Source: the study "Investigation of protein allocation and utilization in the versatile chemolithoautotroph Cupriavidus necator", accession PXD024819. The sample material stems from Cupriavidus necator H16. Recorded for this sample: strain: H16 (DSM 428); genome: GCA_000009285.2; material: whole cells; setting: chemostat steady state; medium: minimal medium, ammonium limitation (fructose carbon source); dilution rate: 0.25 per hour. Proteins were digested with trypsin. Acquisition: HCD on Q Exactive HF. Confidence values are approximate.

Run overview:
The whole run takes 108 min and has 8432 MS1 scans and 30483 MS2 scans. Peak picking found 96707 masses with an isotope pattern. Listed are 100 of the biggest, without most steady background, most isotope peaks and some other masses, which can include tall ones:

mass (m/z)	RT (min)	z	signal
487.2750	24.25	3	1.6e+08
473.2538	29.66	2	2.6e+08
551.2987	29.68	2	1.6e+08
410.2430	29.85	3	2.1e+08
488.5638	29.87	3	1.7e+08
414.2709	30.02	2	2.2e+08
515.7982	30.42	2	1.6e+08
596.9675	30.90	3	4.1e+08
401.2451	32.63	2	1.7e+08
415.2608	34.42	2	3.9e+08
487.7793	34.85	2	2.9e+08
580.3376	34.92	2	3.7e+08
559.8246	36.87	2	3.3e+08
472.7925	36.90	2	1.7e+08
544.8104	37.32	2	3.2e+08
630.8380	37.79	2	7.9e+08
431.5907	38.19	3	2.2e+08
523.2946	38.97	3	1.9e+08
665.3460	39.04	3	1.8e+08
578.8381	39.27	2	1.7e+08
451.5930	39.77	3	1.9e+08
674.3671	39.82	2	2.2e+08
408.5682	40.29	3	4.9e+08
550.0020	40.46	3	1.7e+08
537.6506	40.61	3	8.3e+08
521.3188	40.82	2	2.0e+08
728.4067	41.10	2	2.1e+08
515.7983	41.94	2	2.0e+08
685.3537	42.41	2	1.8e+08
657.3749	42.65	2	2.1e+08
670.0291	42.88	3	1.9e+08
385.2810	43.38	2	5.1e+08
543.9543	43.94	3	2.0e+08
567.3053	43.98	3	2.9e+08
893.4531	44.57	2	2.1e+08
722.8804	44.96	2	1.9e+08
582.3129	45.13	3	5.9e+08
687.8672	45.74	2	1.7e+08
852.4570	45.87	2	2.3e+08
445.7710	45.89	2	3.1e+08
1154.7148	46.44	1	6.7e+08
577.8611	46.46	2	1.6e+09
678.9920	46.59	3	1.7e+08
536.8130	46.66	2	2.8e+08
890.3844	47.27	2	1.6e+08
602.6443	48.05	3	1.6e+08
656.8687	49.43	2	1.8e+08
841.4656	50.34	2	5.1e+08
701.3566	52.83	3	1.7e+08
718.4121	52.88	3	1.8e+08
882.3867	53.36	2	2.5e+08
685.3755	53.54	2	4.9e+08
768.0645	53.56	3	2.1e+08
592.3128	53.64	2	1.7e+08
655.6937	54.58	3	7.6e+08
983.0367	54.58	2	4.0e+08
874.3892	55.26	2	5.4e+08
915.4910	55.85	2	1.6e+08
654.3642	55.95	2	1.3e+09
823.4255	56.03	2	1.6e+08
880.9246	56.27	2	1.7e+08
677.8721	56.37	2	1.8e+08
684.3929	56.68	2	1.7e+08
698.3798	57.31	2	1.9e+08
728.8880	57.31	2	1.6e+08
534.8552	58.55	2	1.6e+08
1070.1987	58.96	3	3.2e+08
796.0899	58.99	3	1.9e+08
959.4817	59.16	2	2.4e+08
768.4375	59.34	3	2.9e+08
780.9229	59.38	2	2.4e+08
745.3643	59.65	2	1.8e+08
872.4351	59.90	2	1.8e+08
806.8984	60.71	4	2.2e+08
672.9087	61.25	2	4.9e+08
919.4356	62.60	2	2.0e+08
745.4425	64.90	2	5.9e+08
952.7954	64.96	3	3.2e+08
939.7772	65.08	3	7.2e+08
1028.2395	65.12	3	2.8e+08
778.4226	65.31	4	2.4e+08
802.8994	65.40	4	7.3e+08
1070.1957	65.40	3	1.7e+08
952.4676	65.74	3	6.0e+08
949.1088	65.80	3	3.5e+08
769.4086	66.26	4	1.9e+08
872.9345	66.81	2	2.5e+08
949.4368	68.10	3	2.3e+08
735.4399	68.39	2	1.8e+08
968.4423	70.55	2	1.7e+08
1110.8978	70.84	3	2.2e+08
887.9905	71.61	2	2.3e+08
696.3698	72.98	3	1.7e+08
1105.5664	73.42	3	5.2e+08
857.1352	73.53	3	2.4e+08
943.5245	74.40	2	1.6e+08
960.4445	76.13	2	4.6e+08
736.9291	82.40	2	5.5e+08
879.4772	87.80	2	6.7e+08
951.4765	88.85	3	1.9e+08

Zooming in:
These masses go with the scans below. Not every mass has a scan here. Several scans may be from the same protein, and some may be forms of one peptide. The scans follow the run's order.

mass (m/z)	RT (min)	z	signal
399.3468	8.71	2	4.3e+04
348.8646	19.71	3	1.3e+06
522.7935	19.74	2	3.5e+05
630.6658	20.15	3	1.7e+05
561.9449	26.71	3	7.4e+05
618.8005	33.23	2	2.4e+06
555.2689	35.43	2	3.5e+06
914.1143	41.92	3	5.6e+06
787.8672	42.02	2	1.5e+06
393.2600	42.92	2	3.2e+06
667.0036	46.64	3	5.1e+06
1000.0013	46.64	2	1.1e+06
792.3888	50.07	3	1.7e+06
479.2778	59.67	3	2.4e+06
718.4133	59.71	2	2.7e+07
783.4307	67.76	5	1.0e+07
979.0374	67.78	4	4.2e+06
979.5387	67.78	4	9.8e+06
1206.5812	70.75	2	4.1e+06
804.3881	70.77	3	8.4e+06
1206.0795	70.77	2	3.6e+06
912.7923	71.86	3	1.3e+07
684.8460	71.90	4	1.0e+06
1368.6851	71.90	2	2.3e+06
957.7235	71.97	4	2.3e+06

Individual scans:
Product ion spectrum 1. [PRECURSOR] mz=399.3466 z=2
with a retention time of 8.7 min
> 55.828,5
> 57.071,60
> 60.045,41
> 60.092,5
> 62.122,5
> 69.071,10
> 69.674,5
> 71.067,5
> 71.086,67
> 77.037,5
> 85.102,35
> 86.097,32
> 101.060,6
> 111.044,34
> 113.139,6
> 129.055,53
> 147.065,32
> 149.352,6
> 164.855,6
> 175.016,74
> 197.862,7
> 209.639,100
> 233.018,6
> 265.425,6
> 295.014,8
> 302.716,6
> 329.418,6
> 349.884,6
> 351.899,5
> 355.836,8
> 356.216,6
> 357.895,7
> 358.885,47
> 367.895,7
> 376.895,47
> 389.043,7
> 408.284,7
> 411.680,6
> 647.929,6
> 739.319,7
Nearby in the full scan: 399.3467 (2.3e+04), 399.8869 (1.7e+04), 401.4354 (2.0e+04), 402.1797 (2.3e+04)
Fragment ions: no assignments
ID: not identified

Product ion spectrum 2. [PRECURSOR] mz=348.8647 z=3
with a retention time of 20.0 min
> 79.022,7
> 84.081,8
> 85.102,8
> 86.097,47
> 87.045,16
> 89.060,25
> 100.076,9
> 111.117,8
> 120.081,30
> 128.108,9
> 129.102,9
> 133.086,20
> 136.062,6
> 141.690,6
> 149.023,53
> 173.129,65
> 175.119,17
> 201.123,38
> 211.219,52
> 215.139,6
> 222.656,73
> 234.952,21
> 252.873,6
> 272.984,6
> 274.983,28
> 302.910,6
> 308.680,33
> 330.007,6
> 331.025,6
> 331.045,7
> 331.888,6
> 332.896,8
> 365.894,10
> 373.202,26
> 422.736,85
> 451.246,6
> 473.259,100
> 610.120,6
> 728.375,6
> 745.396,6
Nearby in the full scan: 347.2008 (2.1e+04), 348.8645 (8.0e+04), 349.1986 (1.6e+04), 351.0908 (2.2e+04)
Fragment ions: immonium L/I 86.097, a2 173.129, y1 175.119, b2 201.123, y3++ 222.656, y5++ 308.680, y6++ 373.202, y7++ 422.736, y8++ 473.259, y6-NH3 728.375, y6 745.396
ID: VTVEGDLRR
Estimated confidence: confident, 99%
Source protein: Small ribosomal subunit protein uS13 (rpsM, Q0K642)

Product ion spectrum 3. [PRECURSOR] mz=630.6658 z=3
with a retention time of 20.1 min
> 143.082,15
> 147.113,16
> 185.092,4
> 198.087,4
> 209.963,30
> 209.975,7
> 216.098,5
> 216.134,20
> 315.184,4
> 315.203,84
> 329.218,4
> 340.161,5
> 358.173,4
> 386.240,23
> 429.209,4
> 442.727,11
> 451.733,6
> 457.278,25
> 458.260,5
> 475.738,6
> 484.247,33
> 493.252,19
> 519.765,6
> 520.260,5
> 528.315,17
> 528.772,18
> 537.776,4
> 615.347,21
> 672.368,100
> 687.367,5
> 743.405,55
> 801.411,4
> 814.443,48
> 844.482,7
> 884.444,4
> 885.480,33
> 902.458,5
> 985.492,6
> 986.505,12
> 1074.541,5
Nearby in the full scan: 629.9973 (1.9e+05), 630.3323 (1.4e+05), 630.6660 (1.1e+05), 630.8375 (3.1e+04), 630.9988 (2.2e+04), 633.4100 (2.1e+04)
Fragment ions: no assignments
ID: none found
Part of the spectrum fits: SKIESAANTTAAAGSAAAPAK (3+, m/z 630.00): y1 147.113, b2 216.134, y3 315.203, b3 329.218, y4 386.240, y5 457.278, b4 458.260, y6 528.315, y7 615.347, y8 672.368, b7 687.367, y9 743.405, b8 801.411, y10 814.443, y11 885.480, b9 902.458, b11 1074.541

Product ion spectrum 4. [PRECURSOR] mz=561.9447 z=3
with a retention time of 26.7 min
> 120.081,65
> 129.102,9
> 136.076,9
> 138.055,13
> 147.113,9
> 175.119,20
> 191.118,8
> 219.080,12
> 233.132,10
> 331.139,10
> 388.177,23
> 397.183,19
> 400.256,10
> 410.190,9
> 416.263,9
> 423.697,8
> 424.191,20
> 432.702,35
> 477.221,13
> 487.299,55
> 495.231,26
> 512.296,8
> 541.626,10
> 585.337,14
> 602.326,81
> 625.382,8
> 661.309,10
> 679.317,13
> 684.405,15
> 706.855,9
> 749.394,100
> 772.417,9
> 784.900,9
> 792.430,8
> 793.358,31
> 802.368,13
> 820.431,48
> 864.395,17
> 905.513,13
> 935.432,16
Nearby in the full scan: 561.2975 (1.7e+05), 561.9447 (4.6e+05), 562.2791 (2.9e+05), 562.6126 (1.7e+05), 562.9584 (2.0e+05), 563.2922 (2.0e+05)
Fragment ions: immonium F 120.081, y1 175.119, b9-H2O++ 388.177, b9++ 397.183, y3 416.263, b10-H2O++ 423.697, b5 424.191, b10++ 432.702, b6-H2O 477.221, y4 487.299, b6 495.231, y5 602.326, b8-H2O 661.309, b8 679.317, y6 749.394, b9 793.358, y7 820.431, b10 864.395, b11 935.432
ID: GGAHTAPSNAAFDAQLR
Estimated confidence: confident, 99%
Source protein: DUF938 domain-containing protein (H16_B2396, Q0JYJ6)

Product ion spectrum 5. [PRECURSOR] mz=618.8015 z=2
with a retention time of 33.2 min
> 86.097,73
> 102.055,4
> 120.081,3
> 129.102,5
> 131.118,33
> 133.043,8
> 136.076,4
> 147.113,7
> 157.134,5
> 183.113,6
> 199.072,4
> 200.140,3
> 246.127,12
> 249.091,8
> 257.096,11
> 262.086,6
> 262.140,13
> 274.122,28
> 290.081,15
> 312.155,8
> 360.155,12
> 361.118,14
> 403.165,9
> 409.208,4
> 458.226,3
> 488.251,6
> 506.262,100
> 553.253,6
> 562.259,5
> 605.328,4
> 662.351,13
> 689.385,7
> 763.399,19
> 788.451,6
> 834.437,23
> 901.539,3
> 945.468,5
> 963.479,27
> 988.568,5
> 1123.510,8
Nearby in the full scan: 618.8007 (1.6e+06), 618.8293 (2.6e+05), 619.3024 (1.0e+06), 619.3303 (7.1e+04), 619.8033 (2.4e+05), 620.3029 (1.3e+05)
Fragment ions: immonium L/I 86.097, immonium E 102.055, immonium F 120.081, y1-H2O 129.102, immonium C(cam) 133.043, y1 147.113, a2 246.127, int. C(cam)E-CO 262.086, y2 262.140, b2 274.122, int. C(cam)E 290.081, int. PFD 360.155, int. C(cam)EA 361.118, b3 403.165, y3 409.208, y4-H2O 488.251, y4 506.262, y10-H2O++ 553.253, y10++ 562.259, y5 605.328, y6 662.351, y7 763.399, y8 834.437, y9-H2O 945.468, y9 963.479, y10 1123.510
ID: IC(cam)EATGVPFDK
Estimated confidence: confident, 99%
Source protein: Small ribosomal subunit protein uS13 (rpsM, Q0K642)

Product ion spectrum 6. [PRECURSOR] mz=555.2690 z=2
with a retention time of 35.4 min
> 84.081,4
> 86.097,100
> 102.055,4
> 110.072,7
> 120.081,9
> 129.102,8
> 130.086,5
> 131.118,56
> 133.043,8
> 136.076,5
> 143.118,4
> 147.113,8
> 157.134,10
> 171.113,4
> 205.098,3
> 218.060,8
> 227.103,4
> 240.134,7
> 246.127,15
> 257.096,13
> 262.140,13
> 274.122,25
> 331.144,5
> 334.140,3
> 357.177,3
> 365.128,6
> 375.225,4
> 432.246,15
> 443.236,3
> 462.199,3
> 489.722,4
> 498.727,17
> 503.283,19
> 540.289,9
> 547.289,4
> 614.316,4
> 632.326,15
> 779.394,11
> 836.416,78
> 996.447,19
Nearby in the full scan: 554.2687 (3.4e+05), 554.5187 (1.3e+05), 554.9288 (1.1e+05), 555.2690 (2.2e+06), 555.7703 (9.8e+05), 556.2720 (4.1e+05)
Fragment ions: immonium K-NH3 84.081, immonium L/I 86.097, immonium E 102.055, immonium F 120.081, y1-H2O 129.102, y1-NH3 130.086, immonium C(cam) 133.043, int. GL-CO 143.118, y1 147.113, int. GL 171.113, int. GF 205.098, int. C(cam)G 218.060, a2 246.127, y2 262.140, b2 274.122, b3 331.144, int. GFE 334.140, int. AGLD 357.177, int. C(cam)GF 365.128, y3 375.225, y4 432.246, y9-H2O++ 489.722, y9++ 498.727, y5 503.283, y6-H2O 614.316, y6 632.326, y7 779.394, y8 836.416, y9 996.447
ID: LC(cam)GFEAGLDK
Estimated confidence: confident, 99%
Source protein: 2-dehydro-3-deoxyphosphooctonate aldolase (kdsA, Q0KCE4)

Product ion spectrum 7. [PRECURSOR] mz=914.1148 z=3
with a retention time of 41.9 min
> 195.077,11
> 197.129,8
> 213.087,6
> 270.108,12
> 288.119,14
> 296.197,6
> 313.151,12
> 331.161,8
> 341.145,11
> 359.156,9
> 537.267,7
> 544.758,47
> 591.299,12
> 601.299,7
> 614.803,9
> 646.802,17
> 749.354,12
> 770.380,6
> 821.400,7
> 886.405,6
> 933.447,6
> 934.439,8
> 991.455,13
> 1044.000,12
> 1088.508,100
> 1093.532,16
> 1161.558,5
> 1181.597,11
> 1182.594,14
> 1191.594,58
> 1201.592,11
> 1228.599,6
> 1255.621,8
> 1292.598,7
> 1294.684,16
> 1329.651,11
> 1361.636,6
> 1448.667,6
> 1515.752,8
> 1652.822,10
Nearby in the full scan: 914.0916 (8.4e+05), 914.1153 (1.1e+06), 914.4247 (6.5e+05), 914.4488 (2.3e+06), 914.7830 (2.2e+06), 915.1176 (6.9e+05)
Fragment ions: int. PV 197.129, b2-H2O 213.087, b3-H2O 270.108, b3 288.119, int. PVV 296.197, a4 331.161, b4-H2O 341.145, b4 359.156, b6-H2O 537.267, y12++ 544.758, y13++ 601.299, y8 749.354, b15++ 770.380, y10 934.439, y11 991.455, y21++ 1044.000, y22++ 1093.532, y24-H2O++ 1182.594, y24++ 1191.594, y13 1201.592, y26++ 1255.621, y14 1329.651, y16 1515.752, b16 1652.822
ID: ETGAPVVFDATHSVQLPGGQGTSSGGQR
Estimated confidence: fairly confident, 90%
Source protein: 2-dehydro-3-deoxyphosphooctonate aldolase (kdsA, Q0KCE4)

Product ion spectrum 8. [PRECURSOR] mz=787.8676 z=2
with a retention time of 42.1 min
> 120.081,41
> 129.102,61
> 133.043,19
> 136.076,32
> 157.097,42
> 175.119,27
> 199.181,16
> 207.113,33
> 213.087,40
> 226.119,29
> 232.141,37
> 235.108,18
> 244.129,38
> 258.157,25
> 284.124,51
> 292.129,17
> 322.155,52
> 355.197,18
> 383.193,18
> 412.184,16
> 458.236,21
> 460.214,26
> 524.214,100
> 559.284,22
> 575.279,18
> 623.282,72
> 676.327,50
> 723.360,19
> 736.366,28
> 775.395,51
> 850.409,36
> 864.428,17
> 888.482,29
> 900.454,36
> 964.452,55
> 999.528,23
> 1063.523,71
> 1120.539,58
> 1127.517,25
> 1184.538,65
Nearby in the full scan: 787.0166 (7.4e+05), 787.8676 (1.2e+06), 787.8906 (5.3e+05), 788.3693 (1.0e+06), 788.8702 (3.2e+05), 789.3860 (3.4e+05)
Fragment ions: immonium F 120.081, a2 129.102, immonium Y 136.076, b2 157.097, y1 175.119, int. SF-CO 207.113, b3-H2O 226.119, int. SF 235.108, b3 244.129, y2-CH4SO 258.157, int. SFG 292.129, y2 322.155, y4-CH4SO 460.214, y4 524.214, y5-CH4SO 559.284, y5 623.282, y6 736.366, y7 850.409, y8-CH4SO 900.454, y8 964.452, y9-CH4SO 1063.523, b11-H2O 1120.539, y9 1127.517, y10 1184.538
ID: GVSFGYNNLVSDM(ox)R
Estimated confidence: confident, 99%
Source protein: 2-dehydro-3-deoxyphosphooctonate aldolase (kdsA, Q0KCE4)

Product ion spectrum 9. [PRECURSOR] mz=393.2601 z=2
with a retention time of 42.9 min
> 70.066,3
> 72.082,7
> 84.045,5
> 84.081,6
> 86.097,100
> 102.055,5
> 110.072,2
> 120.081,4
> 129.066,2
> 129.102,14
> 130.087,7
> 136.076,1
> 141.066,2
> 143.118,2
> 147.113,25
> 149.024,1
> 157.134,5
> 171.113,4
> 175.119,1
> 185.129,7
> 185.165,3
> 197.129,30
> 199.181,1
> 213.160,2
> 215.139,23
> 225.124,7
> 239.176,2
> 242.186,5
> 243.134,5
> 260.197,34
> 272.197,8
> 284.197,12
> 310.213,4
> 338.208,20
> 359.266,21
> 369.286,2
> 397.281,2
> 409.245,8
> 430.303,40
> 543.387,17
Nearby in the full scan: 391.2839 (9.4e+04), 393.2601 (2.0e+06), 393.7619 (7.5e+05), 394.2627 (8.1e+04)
Fragment ions: immonium V 72.082, immonium E-H2O 84.045, immonium K-NH3 84.081, immonium L/I 86.097, a1 102.055, y1-H2O 129.102, y1-NH3 130.087, int. AV-CO 143.118, y1 147.113, int. LA-CO 157.134, int. AV 171.113, int. LA 185.129, int. VL-CO 185.165, int. VL 213.160, a2 215.139, b2-H2O 225.124, y2-H2O 242.186, b2 243.134, y2 260.197, y5++ 272.197, int. LAV 284.197, b3-H2O 338.208, y3 359.266, int. LLAV 397.281, b4-H2O 409.245, y4 430.303, y5 543.387
ID: ELLAVLK
Estimated confidence: confident, 99%
Source protein: 2-dehydro-3-deoxyphosphooctonate aldolase (kdsA, Q0KCE4)

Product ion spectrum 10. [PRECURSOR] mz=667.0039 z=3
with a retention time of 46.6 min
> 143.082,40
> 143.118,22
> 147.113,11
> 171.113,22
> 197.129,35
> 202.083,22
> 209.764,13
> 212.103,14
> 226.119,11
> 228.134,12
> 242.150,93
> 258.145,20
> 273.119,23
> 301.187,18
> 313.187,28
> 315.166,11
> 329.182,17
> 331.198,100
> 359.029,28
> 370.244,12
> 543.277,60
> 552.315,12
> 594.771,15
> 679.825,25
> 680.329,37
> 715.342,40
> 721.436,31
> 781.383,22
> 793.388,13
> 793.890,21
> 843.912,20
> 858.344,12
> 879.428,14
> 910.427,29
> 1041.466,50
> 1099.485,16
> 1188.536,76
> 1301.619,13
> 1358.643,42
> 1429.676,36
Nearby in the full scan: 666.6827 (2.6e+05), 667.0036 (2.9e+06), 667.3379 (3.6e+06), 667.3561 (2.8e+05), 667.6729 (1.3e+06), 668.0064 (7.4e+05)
Fragment ions: b2 143.082, int. AV-CO 143.118, y1 147.113, int. AV 171.113, int. GVA 228.134, b3 242.150, int. TGV 258.145, b4 313.187, int. VATG 329.182, y3 331.198, y5 543.277, b7-H2O 552.315, y10++ 594.771, y12++ 679.825, y12++ isotope 680.329, y13++ 715.342, y7 781.383, y15++ 793.388, y15++ isotope 793.890, y16++ 843.912, y17++ 879.428, y8 910.427, y9 1041.466, y10 1188.536, y11 1301.619, y12 1358.643, y13 1429.676
ID: AAVATGVAGLFMETHPDPSK
Estimated confidence: confident, 99%
Source protein: 2-dehydro-3-deoxyphosphooctonate aldolase (kdsA, Q0KCE4)

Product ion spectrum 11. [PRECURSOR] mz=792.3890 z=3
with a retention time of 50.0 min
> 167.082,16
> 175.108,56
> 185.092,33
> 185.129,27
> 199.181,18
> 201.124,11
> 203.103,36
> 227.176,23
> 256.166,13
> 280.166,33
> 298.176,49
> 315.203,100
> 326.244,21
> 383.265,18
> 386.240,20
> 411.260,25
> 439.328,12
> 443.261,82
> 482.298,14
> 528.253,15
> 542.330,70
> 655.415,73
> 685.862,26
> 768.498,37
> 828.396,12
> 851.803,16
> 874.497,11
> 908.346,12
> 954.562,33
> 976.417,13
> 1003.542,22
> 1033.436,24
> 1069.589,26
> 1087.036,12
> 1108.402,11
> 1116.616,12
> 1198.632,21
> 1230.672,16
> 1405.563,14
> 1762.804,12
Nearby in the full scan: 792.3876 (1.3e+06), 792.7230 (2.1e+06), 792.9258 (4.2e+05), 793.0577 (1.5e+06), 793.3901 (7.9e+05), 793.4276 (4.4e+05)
Fragment ions: no assignments
ID: not identified

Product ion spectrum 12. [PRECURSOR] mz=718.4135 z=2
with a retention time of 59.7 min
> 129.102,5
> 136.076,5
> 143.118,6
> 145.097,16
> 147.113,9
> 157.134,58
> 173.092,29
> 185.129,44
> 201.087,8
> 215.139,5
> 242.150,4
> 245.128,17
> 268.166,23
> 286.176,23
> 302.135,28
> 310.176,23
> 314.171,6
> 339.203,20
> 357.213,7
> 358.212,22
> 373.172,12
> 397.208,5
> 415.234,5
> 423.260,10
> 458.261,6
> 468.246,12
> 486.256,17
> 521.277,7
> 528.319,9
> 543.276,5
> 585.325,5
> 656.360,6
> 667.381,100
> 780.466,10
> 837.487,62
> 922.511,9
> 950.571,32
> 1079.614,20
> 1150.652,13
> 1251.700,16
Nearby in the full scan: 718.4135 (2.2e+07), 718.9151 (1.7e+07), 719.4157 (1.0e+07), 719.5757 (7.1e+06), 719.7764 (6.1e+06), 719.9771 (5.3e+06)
Fragment ions: y1-H2O 129.102, immonium Y 136.076, int. TA-CO 145.097, y1 147.113, a2 157.134, int. TA 173.092, b2 185.129, int. AE 201.087, int. IT 215.139, int. PF 245.128, b3-H2O 268.166, b3 286.176, int. TAE 302.135, y2 310.176, int. AEL 314.171, b4-H2O 339.203, b4 357.213, int. IPF 358.212, int. GIPF 415.234, y3 423.260, a5 458.261, b5-H2O 468.246, b5 486.256, int. PFIY 521.277, b7 656.360, y5 667.381, y6 780.466, y7 837.487, y8 950.571, y9 1079.614, y10 1150.652, y11 1251.700
ID: AITAELGIPFIYK
Estimated confidence: confident, 99%
Source protein: 2-dehydro-3-deoxyphosphooctonate aldolase (kdsA, Q0KCE4)

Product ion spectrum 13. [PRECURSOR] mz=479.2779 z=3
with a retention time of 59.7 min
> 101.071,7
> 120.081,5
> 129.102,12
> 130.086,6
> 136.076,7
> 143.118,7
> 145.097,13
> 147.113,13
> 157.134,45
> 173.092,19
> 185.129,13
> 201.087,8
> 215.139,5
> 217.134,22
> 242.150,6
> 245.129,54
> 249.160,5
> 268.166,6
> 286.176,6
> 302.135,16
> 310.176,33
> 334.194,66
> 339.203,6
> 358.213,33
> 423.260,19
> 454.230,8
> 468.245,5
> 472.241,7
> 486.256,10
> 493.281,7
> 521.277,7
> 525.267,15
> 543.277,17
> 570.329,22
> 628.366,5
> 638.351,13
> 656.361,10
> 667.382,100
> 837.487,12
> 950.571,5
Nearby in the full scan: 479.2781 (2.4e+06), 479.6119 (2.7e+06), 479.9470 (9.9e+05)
The same neutral mass as scan 12, at another charge and at about the same time. The peaks in common include scan 12's b5, b7, y1, y2, y3, y5, y7 and y8.
Fragment ions: immonium F 120.081, y1-H2O 129.102, y1-NH3 130.086, immonium Y 136.076, int. TA-CO 145.097, y1 147.113, a2 157.134, int. TA 173.092, b2 185.129, int. AE 201.087, int. IT 215.139, int. PF-CO 217.134, int. PF 245.129, b3-H2O 268.166, b3 286.176, int. TAE 302.135, y2 310.176, y5++ 334.194, b4-H2O 339.203, int. IPF 358.213, y3 423.260, b5-H2O 468.245, b5 486.256, int. PFIY 521.277, y4 570.329, a7 628.366, b7-H2O 638.351, b7 656.361, y5 667.382, y7 837.487, y8 950.571
ID: AITAELGIPFIYK
Estimated confidence: confident, 99%
Source protein: 2-dehydro-3-deoxyphosphooctonate aldolase (kdsA, Q0KCE4)

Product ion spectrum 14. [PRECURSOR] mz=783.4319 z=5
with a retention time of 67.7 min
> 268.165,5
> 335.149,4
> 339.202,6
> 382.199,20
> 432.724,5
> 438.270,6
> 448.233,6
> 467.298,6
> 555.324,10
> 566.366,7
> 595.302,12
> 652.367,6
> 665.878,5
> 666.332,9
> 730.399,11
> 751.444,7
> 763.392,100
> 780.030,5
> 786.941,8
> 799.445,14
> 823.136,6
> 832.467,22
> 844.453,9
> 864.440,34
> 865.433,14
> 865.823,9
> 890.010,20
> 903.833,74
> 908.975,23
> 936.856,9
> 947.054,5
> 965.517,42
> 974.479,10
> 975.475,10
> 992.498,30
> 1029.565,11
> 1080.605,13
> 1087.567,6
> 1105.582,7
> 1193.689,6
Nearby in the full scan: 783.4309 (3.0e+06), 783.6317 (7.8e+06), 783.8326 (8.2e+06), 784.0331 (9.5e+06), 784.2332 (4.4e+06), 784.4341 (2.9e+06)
Fragment ions: int. PVA 268.165, y2 335.149, int. PVAA 339.202, y6++ 382.199, y7++ 432.724, int. PVAAV 438.270, y3 448.233, b5 555.324, y4 595.302, b12++ 665.878, b13++ 730.399, b7 751.444, y6 763.392, p-NH3^5 780.030, b14++ 786.941, b22+++ 799.445, b23+++ 832.467, b15++ 844.453, y7 864.440, b25+++ 903.833, b16++ 908.975, b26+++ 936.856, b17++ 965.517, y8-H2O 974.479, y8-NH3 975.475, y8 992.498, b18++ 1029.565, b10 1080.605, y9-H2O 1087.567, y9 1105.582, b11 1193.689
ID: REIGVPVLTDIHEIDEIKPVAAVVDVLQTPAFLC(cam)R
Estimated confidence: confident, 99%
Source protein: 2-dehydro-3-deoxyphosphooctonate aldolase (kdsA, Q0KCE4)

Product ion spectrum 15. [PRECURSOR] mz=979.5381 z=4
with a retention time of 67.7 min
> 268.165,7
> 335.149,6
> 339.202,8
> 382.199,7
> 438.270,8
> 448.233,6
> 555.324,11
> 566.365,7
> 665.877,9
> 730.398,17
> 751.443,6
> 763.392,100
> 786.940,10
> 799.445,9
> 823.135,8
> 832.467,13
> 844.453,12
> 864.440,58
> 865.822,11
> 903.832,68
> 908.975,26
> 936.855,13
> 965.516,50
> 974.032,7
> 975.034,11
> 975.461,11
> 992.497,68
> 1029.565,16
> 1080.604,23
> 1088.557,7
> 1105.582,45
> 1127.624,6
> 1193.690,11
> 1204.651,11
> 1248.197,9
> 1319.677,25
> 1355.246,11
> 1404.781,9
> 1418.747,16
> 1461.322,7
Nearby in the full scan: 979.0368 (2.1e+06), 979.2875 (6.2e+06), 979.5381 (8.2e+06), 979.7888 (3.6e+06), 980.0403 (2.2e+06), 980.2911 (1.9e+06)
Fragment ions: int. PVA 268.165, y2 335.149, int. PVAA 339.202, y6++ 382.199, int. PVAAV 438.270, y3 448.233, b5 555.324, b12++ 665.877, b13++ 730.398, b7 751.443, y6 763.392, b14++ 786.940, b22+++ 799.445, b23+++ 832.467, b15++ 844.453, y7 864.440, b25+++ 903.832, b16++ 908.975, b26+++ 936.855, b17++ 965.516, y8 992.497, b18++ 1029.565, b10 1080.604, y9-NH3 1088.557, y9 1105.582, b20++ 1127.624, b11 1193.690, y10 1204.651, b23++ 1248.197, y11 1319.677, b25++ 1355.246, b26++ 1404.781, y12 1418.747, b27++ 1461.322
ID: REIGVPVLTDIHEIDEIKPVAAVVDVLQTPAFLC(cam)R isolated at M+2
Estimated confidence: confident, 99%
Source protein: 2-dehydro-3-deoxyphosphooctonate aldolase (kdsA, Q0KCE4)

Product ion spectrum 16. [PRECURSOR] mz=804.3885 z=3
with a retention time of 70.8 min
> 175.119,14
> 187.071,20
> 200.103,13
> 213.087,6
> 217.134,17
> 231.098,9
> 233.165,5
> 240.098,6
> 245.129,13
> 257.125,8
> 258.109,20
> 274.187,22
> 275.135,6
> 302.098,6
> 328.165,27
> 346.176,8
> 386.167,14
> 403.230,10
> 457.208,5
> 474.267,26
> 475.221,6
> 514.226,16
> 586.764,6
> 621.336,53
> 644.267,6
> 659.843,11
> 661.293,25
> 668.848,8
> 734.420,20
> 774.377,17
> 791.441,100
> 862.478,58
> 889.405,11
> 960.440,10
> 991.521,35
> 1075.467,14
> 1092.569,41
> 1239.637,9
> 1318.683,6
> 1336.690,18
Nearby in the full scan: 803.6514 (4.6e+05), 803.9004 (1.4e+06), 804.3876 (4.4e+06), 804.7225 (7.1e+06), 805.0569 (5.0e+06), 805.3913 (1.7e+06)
Fragment ions: y1 175.119, b2 187.071, int. AQ 200.103, int. DP 213.087, int. PF-CO 217.134, int. TE 231.098, b3-H2O 240.098, int. PF 245.129, int. QQ 257.125, b3 258.109, y2 274.187, int. DAD 302.098, int. PFT-H2O 328.165, int. PFT 346.176, b4 386.167, y3 403.230, y4 474.267, int. PFTE 475.221, b5 514.226, y5 621.336, b6-NH3 644.267, y12-H2O++ 659.843, b6 661.293, y12++ 668.848, y6 734.420, b7 774.377, y7 791.441, y8 862.478, b8 889.405, b9 960.440, y9 991.521, b10 1075.467, y10 1092.569, y11 1239.637, y12-H2O 1318.683, y12 1336.690
ID: DAAQQFIDADPFTEAGLFAEVR
Estimated confidence: confident, 99%
Source protein: YciI family protein (H16_B1585, Q0K0V2)

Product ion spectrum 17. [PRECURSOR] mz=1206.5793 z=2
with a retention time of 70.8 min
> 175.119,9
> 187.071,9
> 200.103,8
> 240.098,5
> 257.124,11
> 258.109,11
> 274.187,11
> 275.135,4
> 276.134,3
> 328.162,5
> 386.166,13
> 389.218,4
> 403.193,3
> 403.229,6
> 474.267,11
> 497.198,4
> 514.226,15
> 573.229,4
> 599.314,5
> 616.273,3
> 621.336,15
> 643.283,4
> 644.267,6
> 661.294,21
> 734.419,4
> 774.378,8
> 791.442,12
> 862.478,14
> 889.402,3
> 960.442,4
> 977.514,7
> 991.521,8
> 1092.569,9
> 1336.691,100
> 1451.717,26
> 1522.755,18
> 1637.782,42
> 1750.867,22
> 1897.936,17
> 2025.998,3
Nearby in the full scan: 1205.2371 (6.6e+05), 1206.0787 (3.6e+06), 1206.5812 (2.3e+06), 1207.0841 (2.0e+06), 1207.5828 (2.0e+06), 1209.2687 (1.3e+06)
Fragment ions: y1 175.119, b2 187.071, int. AQ 200.103, b3-H2O 240.098, int. QQ 257.124, b3 258.109, y2 274.187, int. QF 276.134, int. AQQ 328.162, b4 386.166, int. QFI 389.218, y3 403.229, y4 474.267, b5-NH3 497.198, b5 514.226, y5 621.336, b6-H2O 643.283, b6-NH3 644.267, b6 661.294, y6 734.419, b7 774.378, y7 791.442, y8 862.478, b8 889.402, b9 960.442, y9 991.521, y10 1092.569, y12 1336.691, y13 1451.717, y14 1522.755, y15 1637.782, y16 1750.867, y17 1897.936, y18 2025.998
ID: DAAQQFIDADPFTEAGLFAEVR isolated at M+1
Estimated confidence: confident, 99%
Source protein: YciI family protein (H16_B1585, Q0K0V2)

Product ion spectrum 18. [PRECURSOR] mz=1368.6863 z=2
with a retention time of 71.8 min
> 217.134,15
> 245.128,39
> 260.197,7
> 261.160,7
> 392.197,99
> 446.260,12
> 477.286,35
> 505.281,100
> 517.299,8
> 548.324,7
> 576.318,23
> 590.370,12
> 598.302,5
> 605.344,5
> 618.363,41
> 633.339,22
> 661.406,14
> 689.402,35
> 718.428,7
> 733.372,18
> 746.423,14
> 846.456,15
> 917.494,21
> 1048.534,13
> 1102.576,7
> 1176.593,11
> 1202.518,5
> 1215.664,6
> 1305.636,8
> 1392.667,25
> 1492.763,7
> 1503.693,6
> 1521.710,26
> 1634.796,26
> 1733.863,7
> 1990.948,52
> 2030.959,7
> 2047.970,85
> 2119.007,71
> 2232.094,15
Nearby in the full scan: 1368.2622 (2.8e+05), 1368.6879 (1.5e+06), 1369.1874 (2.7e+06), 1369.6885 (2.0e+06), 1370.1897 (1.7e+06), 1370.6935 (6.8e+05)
Fragment ions: a2 217.134, b2 245.128, y2 260.197, int. FL 261.160, b3 392.197, y4 446.260, a4 477.286, b4 505.281, y5 517.299, a5 590.370, b5 618.363, a6 661.406, b6 689.402, a7 718.428, y7 733.372, b7 746.423, y8 846.456, y9 917.494, y10 1048.534, b10 1102.576, y11 1176.593, b11 1215.664, y12 1305.636, y13 1392.667, y14-H2O 1503.693, y14 1521.710, y15 1634.796, y16 1733.863, y18 1990.948, y19 2047.970, b19 2119.007, y21 2232.094
ID: PFFLIAGPC(cam)VIESEQMALDTAGELK
Estimated confidence: confident, 99%
Source protein: 2-dehydro-3-deoxyphosphooctonate aldolase (kdsA, Q0KCE4)

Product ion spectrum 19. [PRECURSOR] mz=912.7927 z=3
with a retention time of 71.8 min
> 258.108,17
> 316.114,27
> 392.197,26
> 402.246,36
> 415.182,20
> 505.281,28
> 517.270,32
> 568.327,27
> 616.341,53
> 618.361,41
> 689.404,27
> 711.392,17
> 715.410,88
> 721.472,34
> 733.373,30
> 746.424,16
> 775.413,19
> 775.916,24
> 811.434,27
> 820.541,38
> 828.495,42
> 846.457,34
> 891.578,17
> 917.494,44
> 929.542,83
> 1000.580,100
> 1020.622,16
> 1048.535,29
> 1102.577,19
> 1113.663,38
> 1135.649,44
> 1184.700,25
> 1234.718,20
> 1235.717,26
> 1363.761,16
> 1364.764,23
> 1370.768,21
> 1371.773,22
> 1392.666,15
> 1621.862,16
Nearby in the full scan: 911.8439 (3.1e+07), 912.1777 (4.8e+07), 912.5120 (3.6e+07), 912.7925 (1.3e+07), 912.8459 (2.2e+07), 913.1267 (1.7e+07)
Same neutral mass as scan 18, in a different charge state and at about the same time. The peaks in common include scan 18's b6, b7, b10, y7, y8, y9, y10 and y13.
Fragment ions: int. AGE 258.108, b3 392.197, b4 505.281, b5 618.361, b6 689.404, y7 733.373, b7 746.424, y8 846.457, y9 917.494, y10 1048.535, b10 1102.577, y13 1392.666
ID: PFFLIAGPC(cam)VIESEQMALDTAGELK
Estimated confidence: fairly confident, 90%
Source protein: 2-dehydro-3-deoxyphosphooctonate aldolase (kdsA, Q0KCE4)

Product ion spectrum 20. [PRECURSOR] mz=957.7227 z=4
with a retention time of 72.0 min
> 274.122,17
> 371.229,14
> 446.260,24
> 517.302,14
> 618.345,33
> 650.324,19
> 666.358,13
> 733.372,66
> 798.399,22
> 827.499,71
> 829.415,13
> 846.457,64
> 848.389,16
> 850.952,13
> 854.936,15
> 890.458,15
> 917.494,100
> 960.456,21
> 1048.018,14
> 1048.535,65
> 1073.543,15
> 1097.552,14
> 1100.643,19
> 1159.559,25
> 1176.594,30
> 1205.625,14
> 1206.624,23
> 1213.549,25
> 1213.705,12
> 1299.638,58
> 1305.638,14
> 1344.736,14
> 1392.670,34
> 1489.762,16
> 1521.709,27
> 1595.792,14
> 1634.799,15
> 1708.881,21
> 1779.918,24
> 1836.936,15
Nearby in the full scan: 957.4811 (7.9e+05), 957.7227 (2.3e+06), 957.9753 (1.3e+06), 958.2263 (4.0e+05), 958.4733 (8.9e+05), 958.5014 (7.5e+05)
Fragment ions: b2 274.122, y3-H2O 371.229, y4 446.260, y5 517.302, y6 618.345, y7 733.372, b14++ 798.399, y8 846.457, b8 848.389, b15++ 854.936, b16++ 890.458, y9 917.494, y10 1048.535, y11-NH3 1159.559, y11 1176.594, y12 1305.638, y13 1392.670, y14 1521.709, b14 1595.792, y15 1634.799, b15 1708.881, b16 1779.918, b17 1836.936
ID: LC(cam)GFEAGLDKPFFLIAGPC(cam)VIESEQMALDTAGELK isolated at M+1
Estimated confidence: confident, 99%
Source protein: 2-dehydro-3-deoxyphosphooctonate aldolase (kdsA, Q0KCE4)

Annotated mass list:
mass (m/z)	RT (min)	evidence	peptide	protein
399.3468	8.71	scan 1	unassigned	-
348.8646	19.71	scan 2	VTVEGDLRR	rpsM
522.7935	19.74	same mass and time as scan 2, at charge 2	VTVEGDLRR	rpsM
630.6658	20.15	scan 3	unassigned	-
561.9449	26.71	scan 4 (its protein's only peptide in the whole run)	GGAHTAPSNAAFDAQLR	DUF938 domain-containing protein (Q0JYJ6) (rests on one peptide)
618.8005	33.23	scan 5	IC(cam)EATGVPFDK	rpsM
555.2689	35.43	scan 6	LC(cam)GFEAGLDK	kdsA
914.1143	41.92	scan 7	ETGAPVVFDATHSVQLPGGQGTSSGGQR	kdsA
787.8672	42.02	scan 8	GVSFGYNNLVSDM(ox)R	kdsA
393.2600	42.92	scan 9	ELLAVLK	kdsA
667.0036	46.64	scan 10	AAVATGVAGLFMETHPDPSK	kdsA
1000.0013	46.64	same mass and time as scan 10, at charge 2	AAVATGVAGLFMETHPDPSK	kdsA
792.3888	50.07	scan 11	unassigned	-
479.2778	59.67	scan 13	AITAELGIPFIYK	kdsA
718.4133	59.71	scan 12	AITAELGIPFIYK	kdsA
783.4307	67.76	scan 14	REIGVPVLTDIHEIDEIKPVAAVVDVLQTPAFLC(cam)R	kdsA
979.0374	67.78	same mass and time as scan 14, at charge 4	REIGVPVLTDIHEIDEIKPVAAVVDVLQTPAFLC(cam)R	kdsA
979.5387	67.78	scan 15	REIGVPVLTDIHEIDEIKPVAAVVDVLQTPAFLC(cam)R isolated at M+2	kdsA
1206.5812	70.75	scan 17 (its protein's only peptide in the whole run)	DAAQQFIDADPFTEAGLFAEVR isolated at M+1	YciI family protein (Q0K0V2) (rests on one peptide)
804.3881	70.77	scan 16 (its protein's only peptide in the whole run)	DAAQQFIDADPFTEAGLFAEVR	YciI family protein (Q0K0V2) (rests on one peptide)
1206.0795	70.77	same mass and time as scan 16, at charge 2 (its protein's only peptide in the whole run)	DAAQQFIDADPFTEAGLFAEVR	YciI family protein (Q0K0V2) (rests on one peptide)
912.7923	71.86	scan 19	PFFLIAGPC(cam)VIESEQMALDTAGELK	kdsA
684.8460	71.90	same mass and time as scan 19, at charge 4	PFFLIAGPC(cam)VIESEQMALDTAGELK	kdsA
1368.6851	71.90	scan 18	PFFLIAGPC(cam)VIESEQMALDTAGELK	kdsA
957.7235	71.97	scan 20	LC(cam)GFEAGLDKPFFLIAGPC(cam)VIESEQMALDTAGELK isolated at M+1	kdsA

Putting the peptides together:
- Scans 2 and 5: 2 peptides of Small ribosomal subunit protein uS13 (rpsM, Q0K642). These scans cover residues 33-43 and 63-71 of its 121 residues.
- Scans 6, 7, 8, 9, 10, 12, 13, 14, 15, 18, 19 and 20: 9 peptides of 2-dehydro-3-deoxyphosphooctonate aldolase (kdsA, Q0KCE4). These scans cover residues 3-50, 81-115, 170-183, 190-217, 226-245 and 261-267 of its 289 residues.